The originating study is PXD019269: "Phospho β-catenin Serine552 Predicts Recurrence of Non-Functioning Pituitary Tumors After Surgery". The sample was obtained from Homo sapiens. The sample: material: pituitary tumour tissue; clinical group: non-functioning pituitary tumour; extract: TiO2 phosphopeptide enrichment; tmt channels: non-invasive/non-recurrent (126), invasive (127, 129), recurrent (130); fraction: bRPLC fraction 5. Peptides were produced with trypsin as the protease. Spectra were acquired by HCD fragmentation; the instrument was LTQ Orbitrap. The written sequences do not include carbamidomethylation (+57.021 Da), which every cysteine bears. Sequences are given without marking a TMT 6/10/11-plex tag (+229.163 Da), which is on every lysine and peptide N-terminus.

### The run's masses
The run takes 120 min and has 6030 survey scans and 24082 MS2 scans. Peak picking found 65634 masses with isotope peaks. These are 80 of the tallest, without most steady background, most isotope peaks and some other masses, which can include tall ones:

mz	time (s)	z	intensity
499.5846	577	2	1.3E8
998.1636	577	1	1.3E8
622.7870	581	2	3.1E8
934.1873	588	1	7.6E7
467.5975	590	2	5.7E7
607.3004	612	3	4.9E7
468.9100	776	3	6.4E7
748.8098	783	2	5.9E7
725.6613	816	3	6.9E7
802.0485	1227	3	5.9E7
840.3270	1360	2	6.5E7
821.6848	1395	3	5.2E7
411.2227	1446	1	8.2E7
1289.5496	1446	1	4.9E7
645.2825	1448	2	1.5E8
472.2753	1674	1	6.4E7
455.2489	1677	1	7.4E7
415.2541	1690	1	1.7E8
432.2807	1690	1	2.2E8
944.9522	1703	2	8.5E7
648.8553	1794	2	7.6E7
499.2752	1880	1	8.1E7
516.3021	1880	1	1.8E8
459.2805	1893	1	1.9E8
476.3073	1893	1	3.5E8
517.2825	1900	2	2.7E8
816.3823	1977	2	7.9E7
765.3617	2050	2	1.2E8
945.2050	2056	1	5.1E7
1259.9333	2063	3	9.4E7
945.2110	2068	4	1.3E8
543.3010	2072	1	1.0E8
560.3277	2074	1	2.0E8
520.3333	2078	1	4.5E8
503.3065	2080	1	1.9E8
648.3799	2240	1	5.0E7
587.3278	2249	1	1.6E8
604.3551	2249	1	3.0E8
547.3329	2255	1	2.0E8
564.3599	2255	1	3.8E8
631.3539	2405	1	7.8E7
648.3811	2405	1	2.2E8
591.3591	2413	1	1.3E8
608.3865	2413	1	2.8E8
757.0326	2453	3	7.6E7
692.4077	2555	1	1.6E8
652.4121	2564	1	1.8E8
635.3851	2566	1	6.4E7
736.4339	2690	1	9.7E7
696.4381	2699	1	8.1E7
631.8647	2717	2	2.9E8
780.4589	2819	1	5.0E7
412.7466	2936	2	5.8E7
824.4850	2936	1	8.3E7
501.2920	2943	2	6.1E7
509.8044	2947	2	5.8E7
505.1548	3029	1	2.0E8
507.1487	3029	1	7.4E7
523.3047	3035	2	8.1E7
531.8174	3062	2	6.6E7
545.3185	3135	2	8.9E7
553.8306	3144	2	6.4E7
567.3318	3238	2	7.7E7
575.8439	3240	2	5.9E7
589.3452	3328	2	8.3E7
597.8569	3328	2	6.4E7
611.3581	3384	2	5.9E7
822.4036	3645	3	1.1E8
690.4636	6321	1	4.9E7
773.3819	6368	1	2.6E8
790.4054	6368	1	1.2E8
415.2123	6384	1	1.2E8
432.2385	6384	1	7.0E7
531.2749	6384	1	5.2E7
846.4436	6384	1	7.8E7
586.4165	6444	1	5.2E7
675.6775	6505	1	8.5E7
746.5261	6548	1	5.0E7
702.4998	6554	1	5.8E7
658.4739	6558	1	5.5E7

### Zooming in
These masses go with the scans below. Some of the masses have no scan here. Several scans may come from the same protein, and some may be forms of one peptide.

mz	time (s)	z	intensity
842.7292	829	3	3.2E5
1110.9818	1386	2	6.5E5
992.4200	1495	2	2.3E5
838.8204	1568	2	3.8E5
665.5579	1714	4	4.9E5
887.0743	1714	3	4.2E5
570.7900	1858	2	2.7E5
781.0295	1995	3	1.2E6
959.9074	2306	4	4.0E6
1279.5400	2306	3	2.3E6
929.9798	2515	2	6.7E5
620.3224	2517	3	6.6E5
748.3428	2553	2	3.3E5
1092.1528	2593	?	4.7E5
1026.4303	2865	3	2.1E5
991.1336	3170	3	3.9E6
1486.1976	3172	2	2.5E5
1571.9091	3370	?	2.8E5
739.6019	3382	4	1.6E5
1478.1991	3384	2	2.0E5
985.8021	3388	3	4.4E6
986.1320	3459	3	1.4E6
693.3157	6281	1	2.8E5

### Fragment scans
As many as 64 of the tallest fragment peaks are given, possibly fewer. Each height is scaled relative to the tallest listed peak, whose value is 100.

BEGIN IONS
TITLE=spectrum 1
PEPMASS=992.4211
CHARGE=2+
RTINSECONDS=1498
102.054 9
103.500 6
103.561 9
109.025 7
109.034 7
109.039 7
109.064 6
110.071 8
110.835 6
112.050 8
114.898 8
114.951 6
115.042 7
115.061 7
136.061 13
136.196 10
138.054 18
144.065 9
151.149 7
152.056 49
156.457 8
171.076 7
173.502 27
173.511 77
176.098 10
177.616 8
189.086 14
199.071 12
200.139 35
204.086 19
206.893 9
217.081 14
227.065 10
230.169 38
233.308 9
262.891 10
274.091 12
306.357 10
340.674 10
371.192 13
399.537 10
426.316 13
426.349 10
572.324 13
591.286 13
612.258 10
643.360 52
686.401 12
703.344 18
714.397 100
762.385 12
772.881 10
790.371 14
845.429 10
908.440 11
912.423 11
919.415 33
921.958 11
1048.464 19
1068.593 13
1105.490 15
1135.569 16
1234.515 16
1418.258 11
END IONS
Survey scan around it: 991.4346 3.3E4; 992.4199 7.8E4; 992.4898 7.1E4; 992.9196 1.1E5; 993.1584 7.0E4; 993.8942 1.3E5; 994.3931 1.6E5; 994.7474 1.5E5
Annotated peaks:
703.34 b(4)
790.37 b(5)
919.42 b(6)
1048.46 b(7)
1105.49 b(8)
1234.52 b(9)
762.39 a(5)
102.05 immonium E
230.17 whole tag
First choice: SQEESEEGEEDATSEV, 70%
Source protein: Secretogranin-1 (CHGB, P05060), if the peptide is right

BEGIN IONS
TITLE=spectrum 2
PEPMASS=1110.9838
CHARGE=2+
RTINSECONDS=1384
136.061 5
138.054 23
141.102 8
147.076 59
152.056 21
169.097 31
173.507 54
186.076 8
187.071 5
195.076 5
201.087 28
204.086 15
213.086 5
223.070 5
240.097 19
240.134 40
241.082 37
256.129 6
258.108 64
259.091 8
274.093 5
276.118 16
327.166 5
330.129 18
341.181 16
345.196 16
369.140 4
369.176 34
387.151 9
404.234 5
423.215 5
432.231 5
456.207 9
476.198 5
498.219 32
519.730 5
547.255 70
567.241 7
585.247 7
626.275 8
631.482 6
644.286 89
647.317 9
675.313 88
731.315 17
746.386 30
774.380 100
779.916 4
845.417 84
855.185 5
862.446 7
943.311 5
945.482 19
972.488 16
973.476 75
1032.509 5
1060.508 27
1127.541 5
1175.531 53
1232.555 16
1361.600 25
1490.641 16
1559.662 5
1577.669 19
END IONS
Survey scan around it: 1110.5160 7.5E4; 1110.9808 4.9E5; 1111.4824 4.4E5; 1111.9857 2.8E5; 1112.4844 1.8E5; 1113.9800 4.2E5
Annotated peaks:
147.08 y(1)
276.12 y(2)
476.20 y(4)
644.29 y(6)
731.32 y(7)
345.20 b(1)
432.23 b(2)
547.26 b(3)
675.31 b(4)
774.38 b(5)
845.42 b(6)
973.48 b(7)
1060.51 b(8)
1175.53 b(9)
1232.56 b(10)
1361.60 b(11)
1490.64 b(12)
1577.67 b(13)
258.11 y(2)-18
259.09 y(2)-17
387.15 y(3)-18
626.28 y(6)-18
1559.66 b(13)-18
404.23 a(2)
647.32 a(4)
746.39 a(5)
945.48 a(7)
1032.51 a(8)
141.10 internal-PA-28
169.10 internal-PA
187.07 internal-GE
201.09 internal-AE
240.13 internal-PAA
256.13 internal-SPA
327.17 internal-SPAA
330.13 internal-AEE
369.18 internal-PAAE
498.22 internal-PAAEE
First choice: DSDQVAQSDGEESPAAEEQ, 99%
Source protein: Protein transport protein Sec31A (SEC31A, O94979)

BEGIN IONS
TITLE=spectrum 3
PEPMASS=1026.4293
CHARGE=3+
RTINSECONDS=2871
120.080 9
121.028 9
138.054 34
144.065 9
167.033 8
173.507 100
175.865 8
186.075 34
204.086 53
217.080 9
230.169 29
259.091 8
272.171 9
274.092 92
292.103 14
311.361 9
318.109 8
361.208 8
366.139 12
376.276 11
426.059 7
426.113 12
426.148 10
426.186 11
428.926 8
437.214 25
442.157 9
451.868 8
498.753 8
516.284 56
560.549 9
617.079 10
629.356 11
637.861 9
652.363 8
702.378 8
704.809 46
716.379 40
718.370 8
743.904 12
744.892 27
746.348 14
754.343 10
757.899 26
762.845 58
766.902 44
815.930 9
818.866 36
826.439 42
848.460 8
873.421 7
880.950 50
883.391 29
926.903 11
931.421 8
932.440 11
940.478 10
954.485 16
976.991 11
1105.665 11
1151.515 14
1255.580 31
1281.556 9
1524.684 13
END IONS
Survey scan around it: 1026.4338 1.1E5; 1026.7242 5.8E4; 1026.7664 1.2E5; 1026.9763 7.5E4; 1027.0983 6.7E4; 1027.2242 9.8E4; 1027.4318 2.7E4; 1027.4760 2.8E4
Annotated peaks:
629.36 b(3)
873.42 b(5)
437.21 b(5)(2+)
1151.52 b(7)
704.81 b(9)(2+)
754.34 b(10)(2+)
818.87 b(11)(2+)
883.39 b(12)(2+)
926.90 b(13)(2+)
230.17 whole tag
First choice: RQDEDYDEQVEESLQDEDDNDVY, 80%
Source protein: Importin-5 (IPO5, O00410), if the peptide is right

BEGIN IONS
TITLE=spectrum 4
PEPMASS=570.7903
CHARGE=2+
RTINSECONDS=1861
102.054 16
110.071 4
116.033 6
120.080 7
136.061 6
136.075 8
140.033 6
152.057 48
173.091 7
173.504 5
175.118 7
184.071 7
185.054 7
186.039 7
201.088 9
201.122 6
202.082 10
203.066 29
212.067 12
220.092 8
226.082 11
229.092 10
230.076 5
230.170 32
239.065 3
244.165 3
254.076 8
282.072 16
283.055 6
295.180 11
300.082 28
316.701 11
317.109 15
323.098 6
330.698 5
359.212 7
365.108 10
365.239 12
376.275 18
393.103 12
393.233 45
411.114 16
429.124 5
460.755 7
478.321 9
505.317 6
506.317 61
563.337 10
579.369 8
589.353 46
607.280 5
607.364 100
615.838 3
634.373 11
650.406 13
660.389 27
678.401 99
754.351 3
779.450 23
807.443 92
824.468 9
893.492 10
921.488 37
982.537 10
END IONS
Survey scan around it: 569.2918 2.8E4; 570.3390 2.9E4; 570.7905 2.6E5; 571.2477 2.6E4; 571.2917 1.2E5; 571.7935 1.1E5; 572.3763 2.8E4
Annotated peaks:
220.09 y(2)
393.23 b(1)
506.32 b(2)
607.36 b(3)
678.40 b(4)
807.44 b(5)
921.49 b(6)
202.08 y(2)-18
203.07 y(2)-17
317.11 y(3)-17
589.35 b(3)-18
660.39 b(4)-18
365.24 a(1)
478.32 a(2)
579.37 a(3)
650.41 a(4)
779.45 a(5)
893.49 a(6)
173.09 internal-TA
201.09 internal-AE
229.09 internal-NN
102.05 immonium E
136.08 immonium Y
230.17 whole tag
First choice: YLTAENNS, 98%
Source protein: Xylosyl- and glucuronyltransferase LARGE1 (LARGE1, O95461)

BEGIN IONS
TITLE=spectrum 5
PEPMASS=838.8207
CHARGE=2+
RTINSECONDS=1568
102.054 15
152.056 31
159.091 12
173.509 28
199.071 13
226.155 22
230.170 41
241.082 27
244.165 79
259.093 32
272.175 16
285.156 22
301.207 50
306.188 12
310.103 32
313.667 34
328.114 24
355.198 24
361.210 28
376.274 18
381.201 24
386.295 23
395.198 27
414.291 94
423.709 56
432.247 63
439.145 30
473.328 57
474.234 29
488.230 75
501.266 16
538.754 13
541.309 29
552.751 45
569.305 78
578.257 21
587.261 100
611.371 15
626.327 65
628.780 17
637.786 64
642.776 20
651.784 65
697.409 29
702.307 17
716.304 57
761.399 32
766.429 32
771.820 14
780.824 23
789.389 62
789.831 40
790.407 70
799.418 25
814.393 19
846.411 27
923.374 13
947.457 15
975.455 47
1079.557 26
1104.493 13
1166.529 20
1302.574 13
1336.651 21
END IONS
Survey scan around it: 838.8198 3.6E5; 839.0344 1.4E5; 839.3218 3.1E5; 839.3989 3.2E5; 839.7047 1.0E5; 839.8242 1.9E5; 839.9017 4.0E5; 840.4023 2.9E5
Annotated peaks:
361.21 b(1)
432.25 b(2)
569.31 b(3)
626.33 b(4)
789.39 b(5)
846.41 b(6)
423.71 b(6)(2+)
975.46 b(7)
488.23 b(7)(2+)
1104.49 b(8)
552.75 b(8)(2+)
259.09 y(2)-18
587.26 b(9)-98(2+)
651.78 b(10)-98(2+)
716.30 b(11)-98(2+)
541.31 a(3)
761.40 a(5)
947.46 a(7)
789.83 parent-98(2+)
102.05 immonium E
230.17 whole tag
First choice: MAHGYGEES(+79.97)EEE, 99%
Source protein: Secretogranin-1 (CHGB, P05060)

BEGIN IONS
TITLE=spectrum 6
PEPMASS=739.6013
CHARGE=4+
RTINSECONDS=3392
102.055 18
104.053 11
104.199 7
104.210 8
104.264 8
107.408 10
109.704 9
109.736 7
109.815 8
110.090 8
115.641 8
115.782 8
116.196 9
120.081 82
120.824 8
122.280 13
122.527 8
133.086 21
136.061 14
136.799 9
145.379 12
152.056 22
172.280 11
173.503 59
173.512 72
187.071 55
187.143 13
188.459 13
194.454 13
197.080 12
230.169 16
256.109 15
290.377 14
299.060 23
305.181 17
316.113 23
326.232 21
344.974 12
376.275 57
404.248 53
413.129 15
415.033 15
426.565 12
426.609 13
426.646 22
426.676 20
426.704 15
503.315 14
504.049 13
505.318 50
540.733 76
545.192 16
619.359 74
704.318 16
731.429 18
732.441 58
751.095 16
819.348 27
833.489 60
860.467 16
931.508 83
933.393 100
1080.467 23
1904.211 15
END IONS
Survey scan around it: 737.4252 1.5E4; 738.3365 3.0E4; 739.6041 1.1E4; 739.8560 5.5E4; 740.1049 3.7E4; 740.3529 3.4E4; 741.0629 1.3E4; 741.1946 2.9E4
Annotated peaks:
376.28 y(1)
505.32 y(2)
619.36 y(3)
732.44 y(4)
833.49 y(5)
704.32 b(4)
819.35 b(5)
933.39 b(6)
1080.47 b(7)
316.11 internal-EGE
102.06 immonium E
104.05 immonium M
120.08 immonium F
230.17 whole tag
First choice: DNMNDNFLEGEEENELTLNEK, 90%
Source protein: Secretogranin-1 (CHGB, P05060)

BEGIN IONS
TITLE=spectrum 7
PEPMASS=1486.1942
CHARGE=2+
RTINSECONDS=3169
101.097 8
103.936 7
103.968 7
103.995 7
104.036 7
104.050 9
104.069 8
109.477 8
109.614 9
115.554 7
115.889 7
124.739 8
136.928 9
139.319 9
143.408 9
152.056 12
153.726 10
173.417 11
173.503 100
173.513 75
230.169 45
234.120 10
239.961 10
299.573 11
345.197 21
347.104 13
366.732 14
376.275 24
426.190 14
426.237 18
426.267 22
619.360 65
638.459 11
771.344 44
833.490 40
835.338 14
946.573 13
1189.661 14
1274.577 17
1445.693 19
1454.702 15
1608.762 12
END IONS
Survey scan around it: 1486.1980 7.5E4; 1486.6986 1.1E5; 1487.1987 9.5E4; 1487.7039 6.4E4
Relative to scan 6, the neutral mass is about 16.00 Da heavier. Recurring here: that scan's y(1), y(3) and y(5). Moved by the same mass: that scan's b(5) to 835.34.
Annotated peaks:
376.28 y(1)
619.36 y(3)
833.49 y(5)
946.57 y(6)
1189.66 y(8)
345.20 b(1)
835.34 b(5)
771.34 b(5)-64
1274.58 b(9)-64
230.17 whole tag
First choice: DNM(+15.99)NDNFLEGEEENELTLNEK, 90%
Source protein: Secretogranin-1 (CHGB, P05060)

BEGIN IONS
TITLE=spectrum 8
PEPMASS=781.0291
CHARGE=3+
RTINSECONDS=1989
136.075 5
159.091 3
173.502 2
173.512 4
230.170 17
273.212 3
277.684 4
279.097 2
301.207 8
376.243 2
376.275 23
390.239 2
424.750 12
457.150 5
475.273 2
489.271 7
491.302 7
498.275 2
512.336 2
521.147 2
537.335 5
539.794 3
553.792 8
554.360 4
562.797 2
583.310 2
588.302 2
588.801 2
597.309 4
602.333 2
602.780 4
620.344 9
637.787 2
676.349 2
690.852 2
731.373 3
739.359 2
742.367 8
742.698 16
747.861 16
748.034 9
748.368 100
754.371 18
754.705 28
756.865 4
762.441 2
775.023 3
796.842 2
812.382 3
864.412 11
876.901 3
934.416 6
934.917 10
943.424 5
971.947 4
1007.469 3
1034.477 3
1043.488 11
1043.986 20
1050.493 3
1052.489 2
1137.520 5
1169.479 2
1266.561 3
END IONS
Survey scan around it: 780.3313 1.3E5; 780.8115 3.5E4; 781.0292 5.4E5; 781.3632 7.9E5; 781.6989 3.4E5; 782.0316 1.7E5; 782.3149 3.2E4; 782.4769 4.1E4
Annotated peaks:
376.28 y(1)
491.30 y(2)
620.34 y(3)
864.41 y(5)
1050.49 y(6)
1137.52 y(7)
1266.56 y(8)
301.21 b(1)
554.36 b(3)
277.68 b(3)(2+)
390.24 b(5)(2+)
602.78 b(8)(2+)
796.84 b(11)(2+)
602.33 y(3)-18
731.37 y(4)-18
971.95 y(14)-98(2+)
537.34 b(3)-17
762.44 b(5)-17
424.75 b(6)-98(2+)
489.27 b(7)-98(2+)
553.79 b(8)-98(2+)
597.31 b(9)-98(2+)
637.79 b(9)-17(2+)
747.86 b(11)-98(2+)
812.38 b(12)-98(2+)
876.90 b(13)-98(2+)
934.42 b(14)-98(2+)
273.21 a(1)
748.37 parent-98(3+)
775.02 parent-18(3+)
159.09 immonium W
230.17 whole tag
934.92 b(14)-98(2+)+i
First choice: APRPQS(+79.97)EESWDEEDK, 99%
Source protein: Secretogranin-1 (CHGB, P05060)

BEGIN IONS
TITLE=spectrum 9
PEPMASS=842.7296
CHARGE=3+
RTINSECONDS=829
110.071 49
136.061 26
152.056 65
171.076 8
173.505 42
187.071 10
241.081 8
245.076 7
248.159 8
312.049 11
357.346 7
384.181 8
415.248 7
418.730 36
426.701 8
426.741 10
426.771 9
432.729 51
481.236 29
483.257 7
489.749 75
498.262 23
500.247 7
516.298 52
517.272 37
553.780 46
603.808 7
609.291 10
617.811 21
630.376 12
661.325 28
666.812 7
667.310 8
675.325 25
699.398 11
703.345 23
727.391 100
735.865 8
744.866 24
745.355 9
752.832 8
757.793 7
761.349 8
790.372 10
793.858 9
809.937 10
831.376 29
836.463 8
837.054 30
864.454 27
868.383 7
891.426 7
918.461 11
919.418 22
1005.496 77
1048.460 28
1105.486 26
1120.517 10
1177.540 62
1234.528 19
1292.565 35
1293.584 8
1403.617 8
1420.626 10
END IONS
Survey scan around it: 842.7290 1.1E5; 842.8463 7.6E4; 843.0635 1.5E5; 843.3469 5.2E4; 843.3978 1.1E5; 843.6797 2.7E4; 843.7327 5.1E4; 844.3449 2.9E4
Annotated peaks:
517.27 y(5)
661.33 y(7)
918.46 y(10)
1005.50 y(11)
1120.52 y(12)
1177.54 y(13)
1292.57 y(14)
1420.63 y(15)
415.25 b(2)
516.30 b(3)
727.39 b(5)
864.45 b(6)
432.73 b(6)(2+)
489.75 b(7)(2+)
553.78 b(8)(2+)
617.81 b(9)(2+)
675.33 b(10)(2+)
761.35 b(12)(2+)
500.25 y(5)-17
1403.62 y(15)-17
481.24 b(7)-17(2+)
609.29 b(9)-17(2+)
666.81 b(10)-17(2+)
752.83 b(12)-17(2+)
868.38 b(15)-17(2+)
699.40 a(5)
837.05 parent-17(3+)
110.07 immonium H
667.31 b(10)-17(2+)+i
First choice: GQTPNHNQQDGDSGSLGSPSASR, 99%
Source protein: Sphingomyelin phosphodiesterase 3 (SMPD3, Q9NY59)

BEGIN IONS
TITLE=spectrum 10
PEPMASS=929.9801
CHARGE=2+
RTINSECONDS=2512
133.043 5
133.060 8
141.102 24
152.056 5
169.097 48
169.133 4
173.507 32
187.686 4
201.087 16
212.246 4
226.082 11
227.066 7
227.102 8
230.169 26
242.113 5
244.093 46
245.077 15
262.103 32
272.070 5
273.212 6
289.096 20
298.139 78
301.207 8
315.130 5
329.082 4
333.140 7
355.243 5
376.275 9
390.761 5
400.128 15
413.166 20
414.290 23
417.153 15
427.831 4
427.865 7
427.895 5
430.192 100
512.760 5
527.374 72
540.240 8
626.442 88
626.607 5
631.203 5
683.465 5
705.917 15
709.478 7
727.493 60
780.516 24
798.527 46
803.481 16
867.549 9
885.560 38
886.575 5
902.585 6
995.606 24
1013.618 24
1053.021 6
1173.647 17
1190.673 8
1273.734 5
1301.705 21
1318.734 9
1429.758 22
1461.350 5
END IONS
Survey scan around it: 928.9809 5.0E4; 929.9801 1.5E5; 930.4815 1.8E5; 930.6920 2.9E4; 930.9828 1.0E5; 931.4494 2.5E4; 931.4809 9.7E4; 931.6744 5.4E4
Annotated peaks:
133.06 y(1)
262.10 y(2)
333.14 y(3)
430.19 y(4)
301.21 b(1)
414.29 b(2)
527.37 b(3)
626.44 b(4)
727.49 b(5)
798.53 b(6)
885.56 b(7)
1013.62 b(8)
1173.65 b(9)
1301.71 b(10)
1429.76 b(11)
244.09 y(2)-18
245.08 y(2)-17
315.13 y(3)-18
413.17 y(4)-17
540.24 y(5)-18
709.48 b(5)-18
780.52 b(6)-18
867.55 b(7)-18
995.61 b(8)-18
273.21 a(1)
141.10 internal-PA-28
169.10 internal-PA
201.09 internal-AE
289.10 internal-QC
298.14 internal-PAE
417.15 internal-QCQ
133.04 immonium C(cam)
230.17 whole tag
First choice: ALLVTASQCQQPAEN, 99%
Source protein: Adenylyl cyclase-associated protein 1 (CAP1, Q01518)

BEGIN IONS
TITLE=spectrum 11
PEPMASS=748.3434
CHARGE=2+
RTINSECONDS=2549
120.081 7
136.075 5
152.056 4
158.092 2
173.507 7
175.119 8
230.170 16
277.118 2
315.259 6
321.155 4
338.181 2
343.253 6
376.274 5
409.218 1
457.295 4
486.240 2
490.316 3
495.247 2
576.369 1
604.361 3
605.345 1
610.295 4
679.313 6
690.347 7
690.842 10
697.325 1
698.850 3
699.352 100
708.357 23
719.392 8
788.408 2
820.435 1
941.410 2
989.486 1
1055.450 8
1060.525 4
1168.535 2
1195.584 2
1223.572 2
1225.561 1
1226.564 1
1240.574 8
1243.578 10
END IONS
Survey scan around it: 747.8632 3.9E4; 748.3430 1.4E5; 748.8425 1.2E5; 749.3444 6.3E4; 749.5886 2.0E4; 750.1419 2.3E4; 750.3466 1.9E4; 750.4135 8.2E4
Annotated peaks:
175.12 y(1)
338.18 y(2)
409.22 y(3)
610.30 y(5)
343.25 b(1)
457.30 b(2)
604.36 b(3)
719.39 b(4)
158.09 y(1)-17
321.16 y(2)-17
679.31 y(6)-98
941.41 y(8)-98
1055.45 y(9)-98
788.41 b(5)-98
989.49 b(7)-98
1060.53 b(8)-98
315.26 a(1)
576.37 a(3)
699.35 parent-98(2+)
120.08 immonium F
136.08 immonium Y
230.17 whole tag
First choice: INFDS(+79.97)NSAYR, 95%
Source protein: Succinate--CoA ligase [ADP-forming] subunit beta, mitochondrial (SUCLA2, Q9P2R7)

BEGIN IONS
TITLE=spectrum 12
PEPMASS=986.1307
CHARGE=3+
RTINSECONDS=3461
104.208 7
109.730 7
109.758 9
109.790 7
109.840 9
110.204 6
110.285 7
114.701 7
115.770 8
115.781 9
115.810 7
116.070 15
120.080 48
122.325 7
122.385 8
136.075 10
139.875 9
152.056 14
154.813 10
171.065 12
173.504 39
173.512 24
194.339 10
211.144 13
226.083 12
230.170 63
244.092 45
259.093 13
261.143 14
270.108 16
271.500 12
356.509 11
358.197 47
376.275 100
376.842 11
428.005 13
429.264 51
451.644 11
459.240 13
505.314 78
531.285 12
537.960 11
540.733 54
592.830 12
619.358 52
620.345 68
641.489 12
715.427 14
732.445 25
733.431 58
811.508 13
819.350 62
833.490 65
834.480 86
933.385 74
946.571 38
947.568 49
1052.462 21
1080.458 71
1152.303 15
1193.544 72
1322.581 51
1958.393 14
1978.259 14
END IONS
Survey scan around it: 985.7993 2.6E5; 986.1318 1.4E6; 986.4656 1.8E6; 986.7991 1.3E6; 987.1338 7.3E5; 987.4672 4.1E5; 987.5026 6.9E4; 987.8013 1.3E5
Annotated peaks:
376.28 y(1)
505.31 y(2)
619.36 y(3)
732.45 y(4)
833.49 y(5)
946.57 y(6)
459.24 b(2)
819.35 b(5)
933.39 b(6)
1080.46 b(7)
1193.54 b(8)
1322.58 b(9)
715.43 y(4)-17
1052.46 a(7)
226.08 internal-NE-18
244.09 internal-NE
259.09 internal-EE
120.08 immonium F
230.17 whole tag
First choice: DNMNDNFLEGEEEN(+0.98)ELTLNEK, 45%; alternatively DNMNDNFLEGEEENELTLN(+0.98)EK, 40%
Too few site-determining ions to place the modification firmly.
Source protein: Secretogranin-1 (CHGB, P05060)

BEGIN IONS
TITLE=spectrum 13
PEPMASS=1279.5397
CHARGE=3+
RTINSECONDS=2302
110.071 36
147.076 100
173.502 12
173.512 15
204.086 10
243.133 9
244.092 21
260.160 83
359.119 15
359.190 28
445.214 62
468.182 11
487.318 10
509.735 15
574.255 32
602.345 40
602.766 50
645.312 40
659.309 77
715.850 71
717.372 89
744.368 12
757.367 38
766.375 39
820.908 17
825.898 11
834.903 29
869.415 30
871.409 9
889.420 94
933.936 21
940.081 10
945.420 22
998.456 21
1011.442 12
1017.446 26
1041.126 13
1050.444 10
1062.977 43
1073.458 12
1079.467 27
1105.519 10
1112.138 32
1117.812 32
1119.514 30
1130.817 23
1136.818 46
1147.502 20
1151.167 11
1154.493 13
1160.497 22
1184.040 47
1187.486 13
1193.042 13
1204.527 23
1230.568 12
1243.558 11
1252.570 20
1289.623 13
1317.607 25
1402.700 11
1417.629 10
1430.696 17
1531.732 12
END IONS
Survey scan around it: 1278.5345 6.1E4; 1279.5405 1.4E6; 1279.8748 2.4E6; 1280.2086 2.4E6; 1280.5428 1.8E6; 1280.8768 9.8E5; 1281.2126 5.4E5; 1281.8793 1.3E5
Annotated peaks:
147.08 y(1)
260.16 y(2)
487.32 b(2)
602.35 b(3)
717.37 b(4)
359.19 b(4)(2+)
889.42 b(6)
445.21 b(6)(2+)
509.74 b(7)(2+)
1147.50 b(8)
574.26 b(8)(2+)
1204.53 b(9)
602.77 b(9)(2+)
1317.61 b(10)
659.31 b(10)(2+)
1430.70 b(11)
715.85 b(11)(2+)
1531.73 b(12)
766.38 b(12)(2+)
834.90 b(13)(2+)
243.13 y(2)-17
757.37 b(5)-17
871.41 b(6)-18
825.90 b(13)-18(2+)
869.42 b(14)-98(2+)
933.94 b(15)-98(2+)
998.46 b(16)-98(2+)
1062.98 b(17)-98(2+)
1119.51 b(18)-98(2+)
1184.04 b(19)-98(2+)
1252.57 b(20)-98(2+)
1417.63 b(23)-98(2+)
1289.62 a(10)
1402.70 a(11)
244.09 internal-QD
359.12 internal-ADDG
468.18 internal-HSQD
110.07 immonium H
First choice: TRDDGDEEGLLTHS(+79.97)EEELEHSQDTDADDGALQ, 99%
Source protein: RNA-binding protein Raly (RALY, Q9UKM9)

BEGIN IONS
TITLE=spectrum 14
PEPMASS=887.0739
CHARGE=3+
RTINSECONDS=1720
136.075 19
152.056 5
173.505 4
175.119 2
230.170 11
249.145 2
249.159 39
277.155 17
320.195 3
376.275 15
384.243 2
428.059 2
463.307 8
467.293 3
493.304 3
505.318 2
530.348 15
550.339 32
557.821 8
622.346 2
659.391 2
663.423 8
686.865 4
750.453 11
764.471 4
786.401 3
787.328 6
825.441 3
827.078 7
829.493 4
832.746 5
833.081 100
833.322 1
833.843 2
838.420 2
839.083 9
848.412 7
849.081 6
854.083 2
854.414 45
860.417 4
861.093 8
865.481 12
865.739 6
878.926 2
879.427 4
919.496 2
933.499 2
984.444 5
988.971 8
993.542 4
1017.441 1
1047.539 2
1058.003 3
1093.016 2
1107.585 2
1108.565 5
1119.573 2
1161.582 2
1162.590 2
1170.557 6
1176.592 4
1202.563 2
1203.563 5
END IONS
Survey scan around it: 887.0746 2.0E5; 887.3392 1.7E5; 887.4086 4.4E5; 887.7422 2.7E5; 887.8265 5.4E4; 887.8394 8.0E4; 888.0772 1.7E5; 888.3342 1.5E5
Annotated peaks:
376.28 y(1)
530.35 y(3)
659.39 y(4)
829.49 y(6)
493.30 y(7)(2+)
557.82 y(8)(2+)
622.35 y(9)(2+)
686.87 y(10)(2+)
878.93 y(14)-98(2+)
988.97 y(16)-98(2+)
1093.02 y(18)-98(2+)
384.24 b(2)-64
854.41 parent-98(3+)
865.74 parent-64(3+)
136.08 immonium Y
230.17 whole tag
First choice: M(+15.99)AHGYGEES(+79.97)EEERGLEPGK, 95%
Source protein: Secretogranin-1 (CHGB, P05060)

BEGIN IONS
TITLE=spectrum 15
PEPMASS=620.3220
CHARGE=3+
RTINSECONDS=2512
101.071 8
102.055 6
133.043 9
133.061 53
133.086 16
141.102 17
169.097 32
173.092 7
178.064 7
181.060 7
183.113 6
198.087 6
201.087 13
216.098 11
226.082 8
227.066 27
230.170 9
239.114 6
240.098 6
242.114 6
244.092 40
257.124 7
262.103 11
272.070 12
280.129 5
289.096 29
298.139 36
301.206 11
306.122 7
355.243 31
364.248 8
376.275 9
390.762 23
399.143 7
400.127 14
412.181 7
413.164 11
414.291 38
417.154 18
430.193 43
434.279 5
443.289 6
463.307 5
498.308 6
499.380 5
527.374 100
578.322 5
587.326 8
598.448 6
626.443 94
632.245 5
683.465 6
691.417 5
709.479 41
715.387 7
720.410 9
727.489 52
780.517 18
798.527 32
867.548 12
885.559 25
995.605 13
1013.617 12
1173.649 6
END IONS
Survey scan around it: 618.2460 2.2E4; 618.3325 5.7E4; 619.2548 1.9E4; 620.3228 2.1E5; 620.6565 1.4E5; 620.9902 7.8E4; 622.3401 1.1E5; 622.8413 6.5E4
The same neutral mass as scan 10, in a different charge state and at about the same time. Recurring here: scan 10's b(5), b(6), b(7), b(8), b(9), y(1), y(2) and y(4).
Annotated peaks:
133.06 y(1)
262.10 y(2)
430.19 y(4)
301.21 b(1)
414.29 b(2)
527.37 b(3)
626.44 b(4)
727.49 b(5)
798.53 b(6)
885.56 b(7)
1013.62 b(8)
1173.65 b(9)
244.09 y(2)-18
412.18 y(4)-18
413.16 y(4)-17
709.48 b(5)-18
780.52 b(6)-18
867.55 b(7)-18
995.61 b(8)-18
499.38 a(3)
598.45 a(4)
141.10 internal-PA-28
169.10 internal-PA
173.09 internal-TA
198.09 internal-SQ-18
201.09 internal-AE
216.10 internal-SQ
257.12 internal-QQ
280.13 internal-PAE-18
289.10 internal-QC
298.14 internal-PAE
417.15 internal-QCQ
101.07 immonium Q
102.06 immonium E
133.04 immonium C(cam)
230.17 whole tag
First choice: ALLVTASQCQQPAEN, 99%
Source protein: Adenylyl cyclase-associated protein 1 (CAP1, Q01518)

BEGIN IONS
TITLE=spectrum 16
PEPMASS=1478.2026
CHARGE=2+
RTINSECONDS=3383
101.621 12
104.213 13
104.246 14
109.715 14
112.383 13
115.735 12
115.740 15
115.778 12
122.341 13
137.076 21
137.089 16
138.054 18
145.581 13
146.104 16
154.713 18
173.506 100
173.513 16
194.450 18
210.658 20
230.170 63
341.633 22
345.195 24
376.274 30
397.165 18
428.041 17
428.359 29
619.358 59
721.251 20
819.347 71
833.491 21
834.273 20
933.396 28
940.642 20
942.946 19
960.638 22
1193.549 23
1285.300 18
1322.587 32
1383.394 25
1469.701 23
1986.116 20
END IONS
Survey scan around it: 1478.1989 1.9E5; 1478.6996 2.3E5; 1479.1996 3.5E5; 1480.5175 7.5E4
Same neutral mass as scan 6, in a different charge state and at about the same time. Recurring here: scan 6's b(5), b(6), y(1), y(3) and y(5).
Annotated peaks:
376.27 y(1)
619.36 y(3)
833.49 y(5)
345.20 b(1)
819.35 b(5)
933.40 b(6)
1193.55 b(8)
1322.59 b(9)
230.17 whole tag
First choice: DNMNDNFLEGEEENELTLNEK, 90%
Source protein: Secretogranin-1 (CHGB, P05060)

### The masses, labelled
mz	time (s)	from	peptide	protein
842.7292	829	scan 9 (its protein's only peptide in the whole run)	GQTPNHNQQDGDSGSLGSPSASR	SMPD3 (rests on one peptide)
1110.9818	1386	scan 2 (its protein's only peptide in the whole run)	DSDQVAQSDGEESPAAEEQ	SEC31A (rests on one peptide)
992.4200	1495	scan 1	SQEESEEGEEDATSEV (uncertain)	CHGB, if the peptide is right
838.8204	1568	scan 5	MAHGYGEES(+79.97)EEE	CHGB
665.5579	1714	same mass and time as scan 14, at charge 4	M(+15.99)AHGYGEES(+79.97)EEERGLEPGK	CHGB
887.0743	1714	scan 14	M(+15.99)AHGYGEES(+79.97)EEERGLEPGK	CHGB
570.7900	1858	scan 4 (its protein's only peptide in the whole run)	YLTAENNS	LARGE1 (rests on one peptide)
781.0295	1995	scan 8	APRPQS(+79.97)EESWDEEDK	CHGB
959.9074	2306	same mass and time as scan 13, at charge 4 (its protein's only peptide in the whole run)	TRDDGDEEGLLTHS(+79.97)EEELEHSQDTDADDGALQ	RALY (rests on one peptide)
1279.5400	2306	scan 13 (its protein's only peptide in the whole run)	TRDDGDEEGLLTHS(+79.97)EEELEHSQDTDADDGALQ	RALY (rests on one peptide)
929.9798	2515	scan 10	ALLVTASQCQQPAEN	CAP1
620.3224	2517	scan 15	ALLVTASQCQQPAEN	CAP1
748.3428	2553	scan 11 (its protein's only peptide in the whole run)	INFDS(+79.97)NSAYR	SUCLA2 (rests on one peptide)
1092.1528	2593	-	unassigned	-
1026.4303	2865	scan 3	RQDEDYDEQVEESLQDEDDNDVY (uncertain)	IPO5, if the peptide is right
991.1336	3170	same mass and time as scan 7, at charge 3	DNM(+15.99)NDNFLEGEEENELTLNEK	CHGB
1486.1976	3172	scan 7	DNM(+15.99)NDNFLEGEEENELTLNEK	CHGB
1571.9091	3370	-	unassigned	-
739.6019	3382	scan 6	DNMNDNFLEGEEENELTLNEK	CHGB
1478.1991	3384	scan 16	DNMNDNFLEGEEENELTLNEK	CHGB
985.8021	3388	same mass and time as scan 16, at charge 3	DNMNDNFLEGEEENELTLNEK	CHGB
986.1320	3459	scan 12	DNMNDNFLEGEEEN(+0.98)ELTLNEK (site uncertain)	CHGB
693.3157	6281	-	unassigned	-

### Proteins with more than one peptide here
- Scans 5, 6, 7, 8, 12, 14 and 16: 4 peptides of Secretogranin-1 (CHGB, P05060). These scans cover residues 372-386, 397-415 and 540-560 of its 677 residues. Scan 1 may belong here too.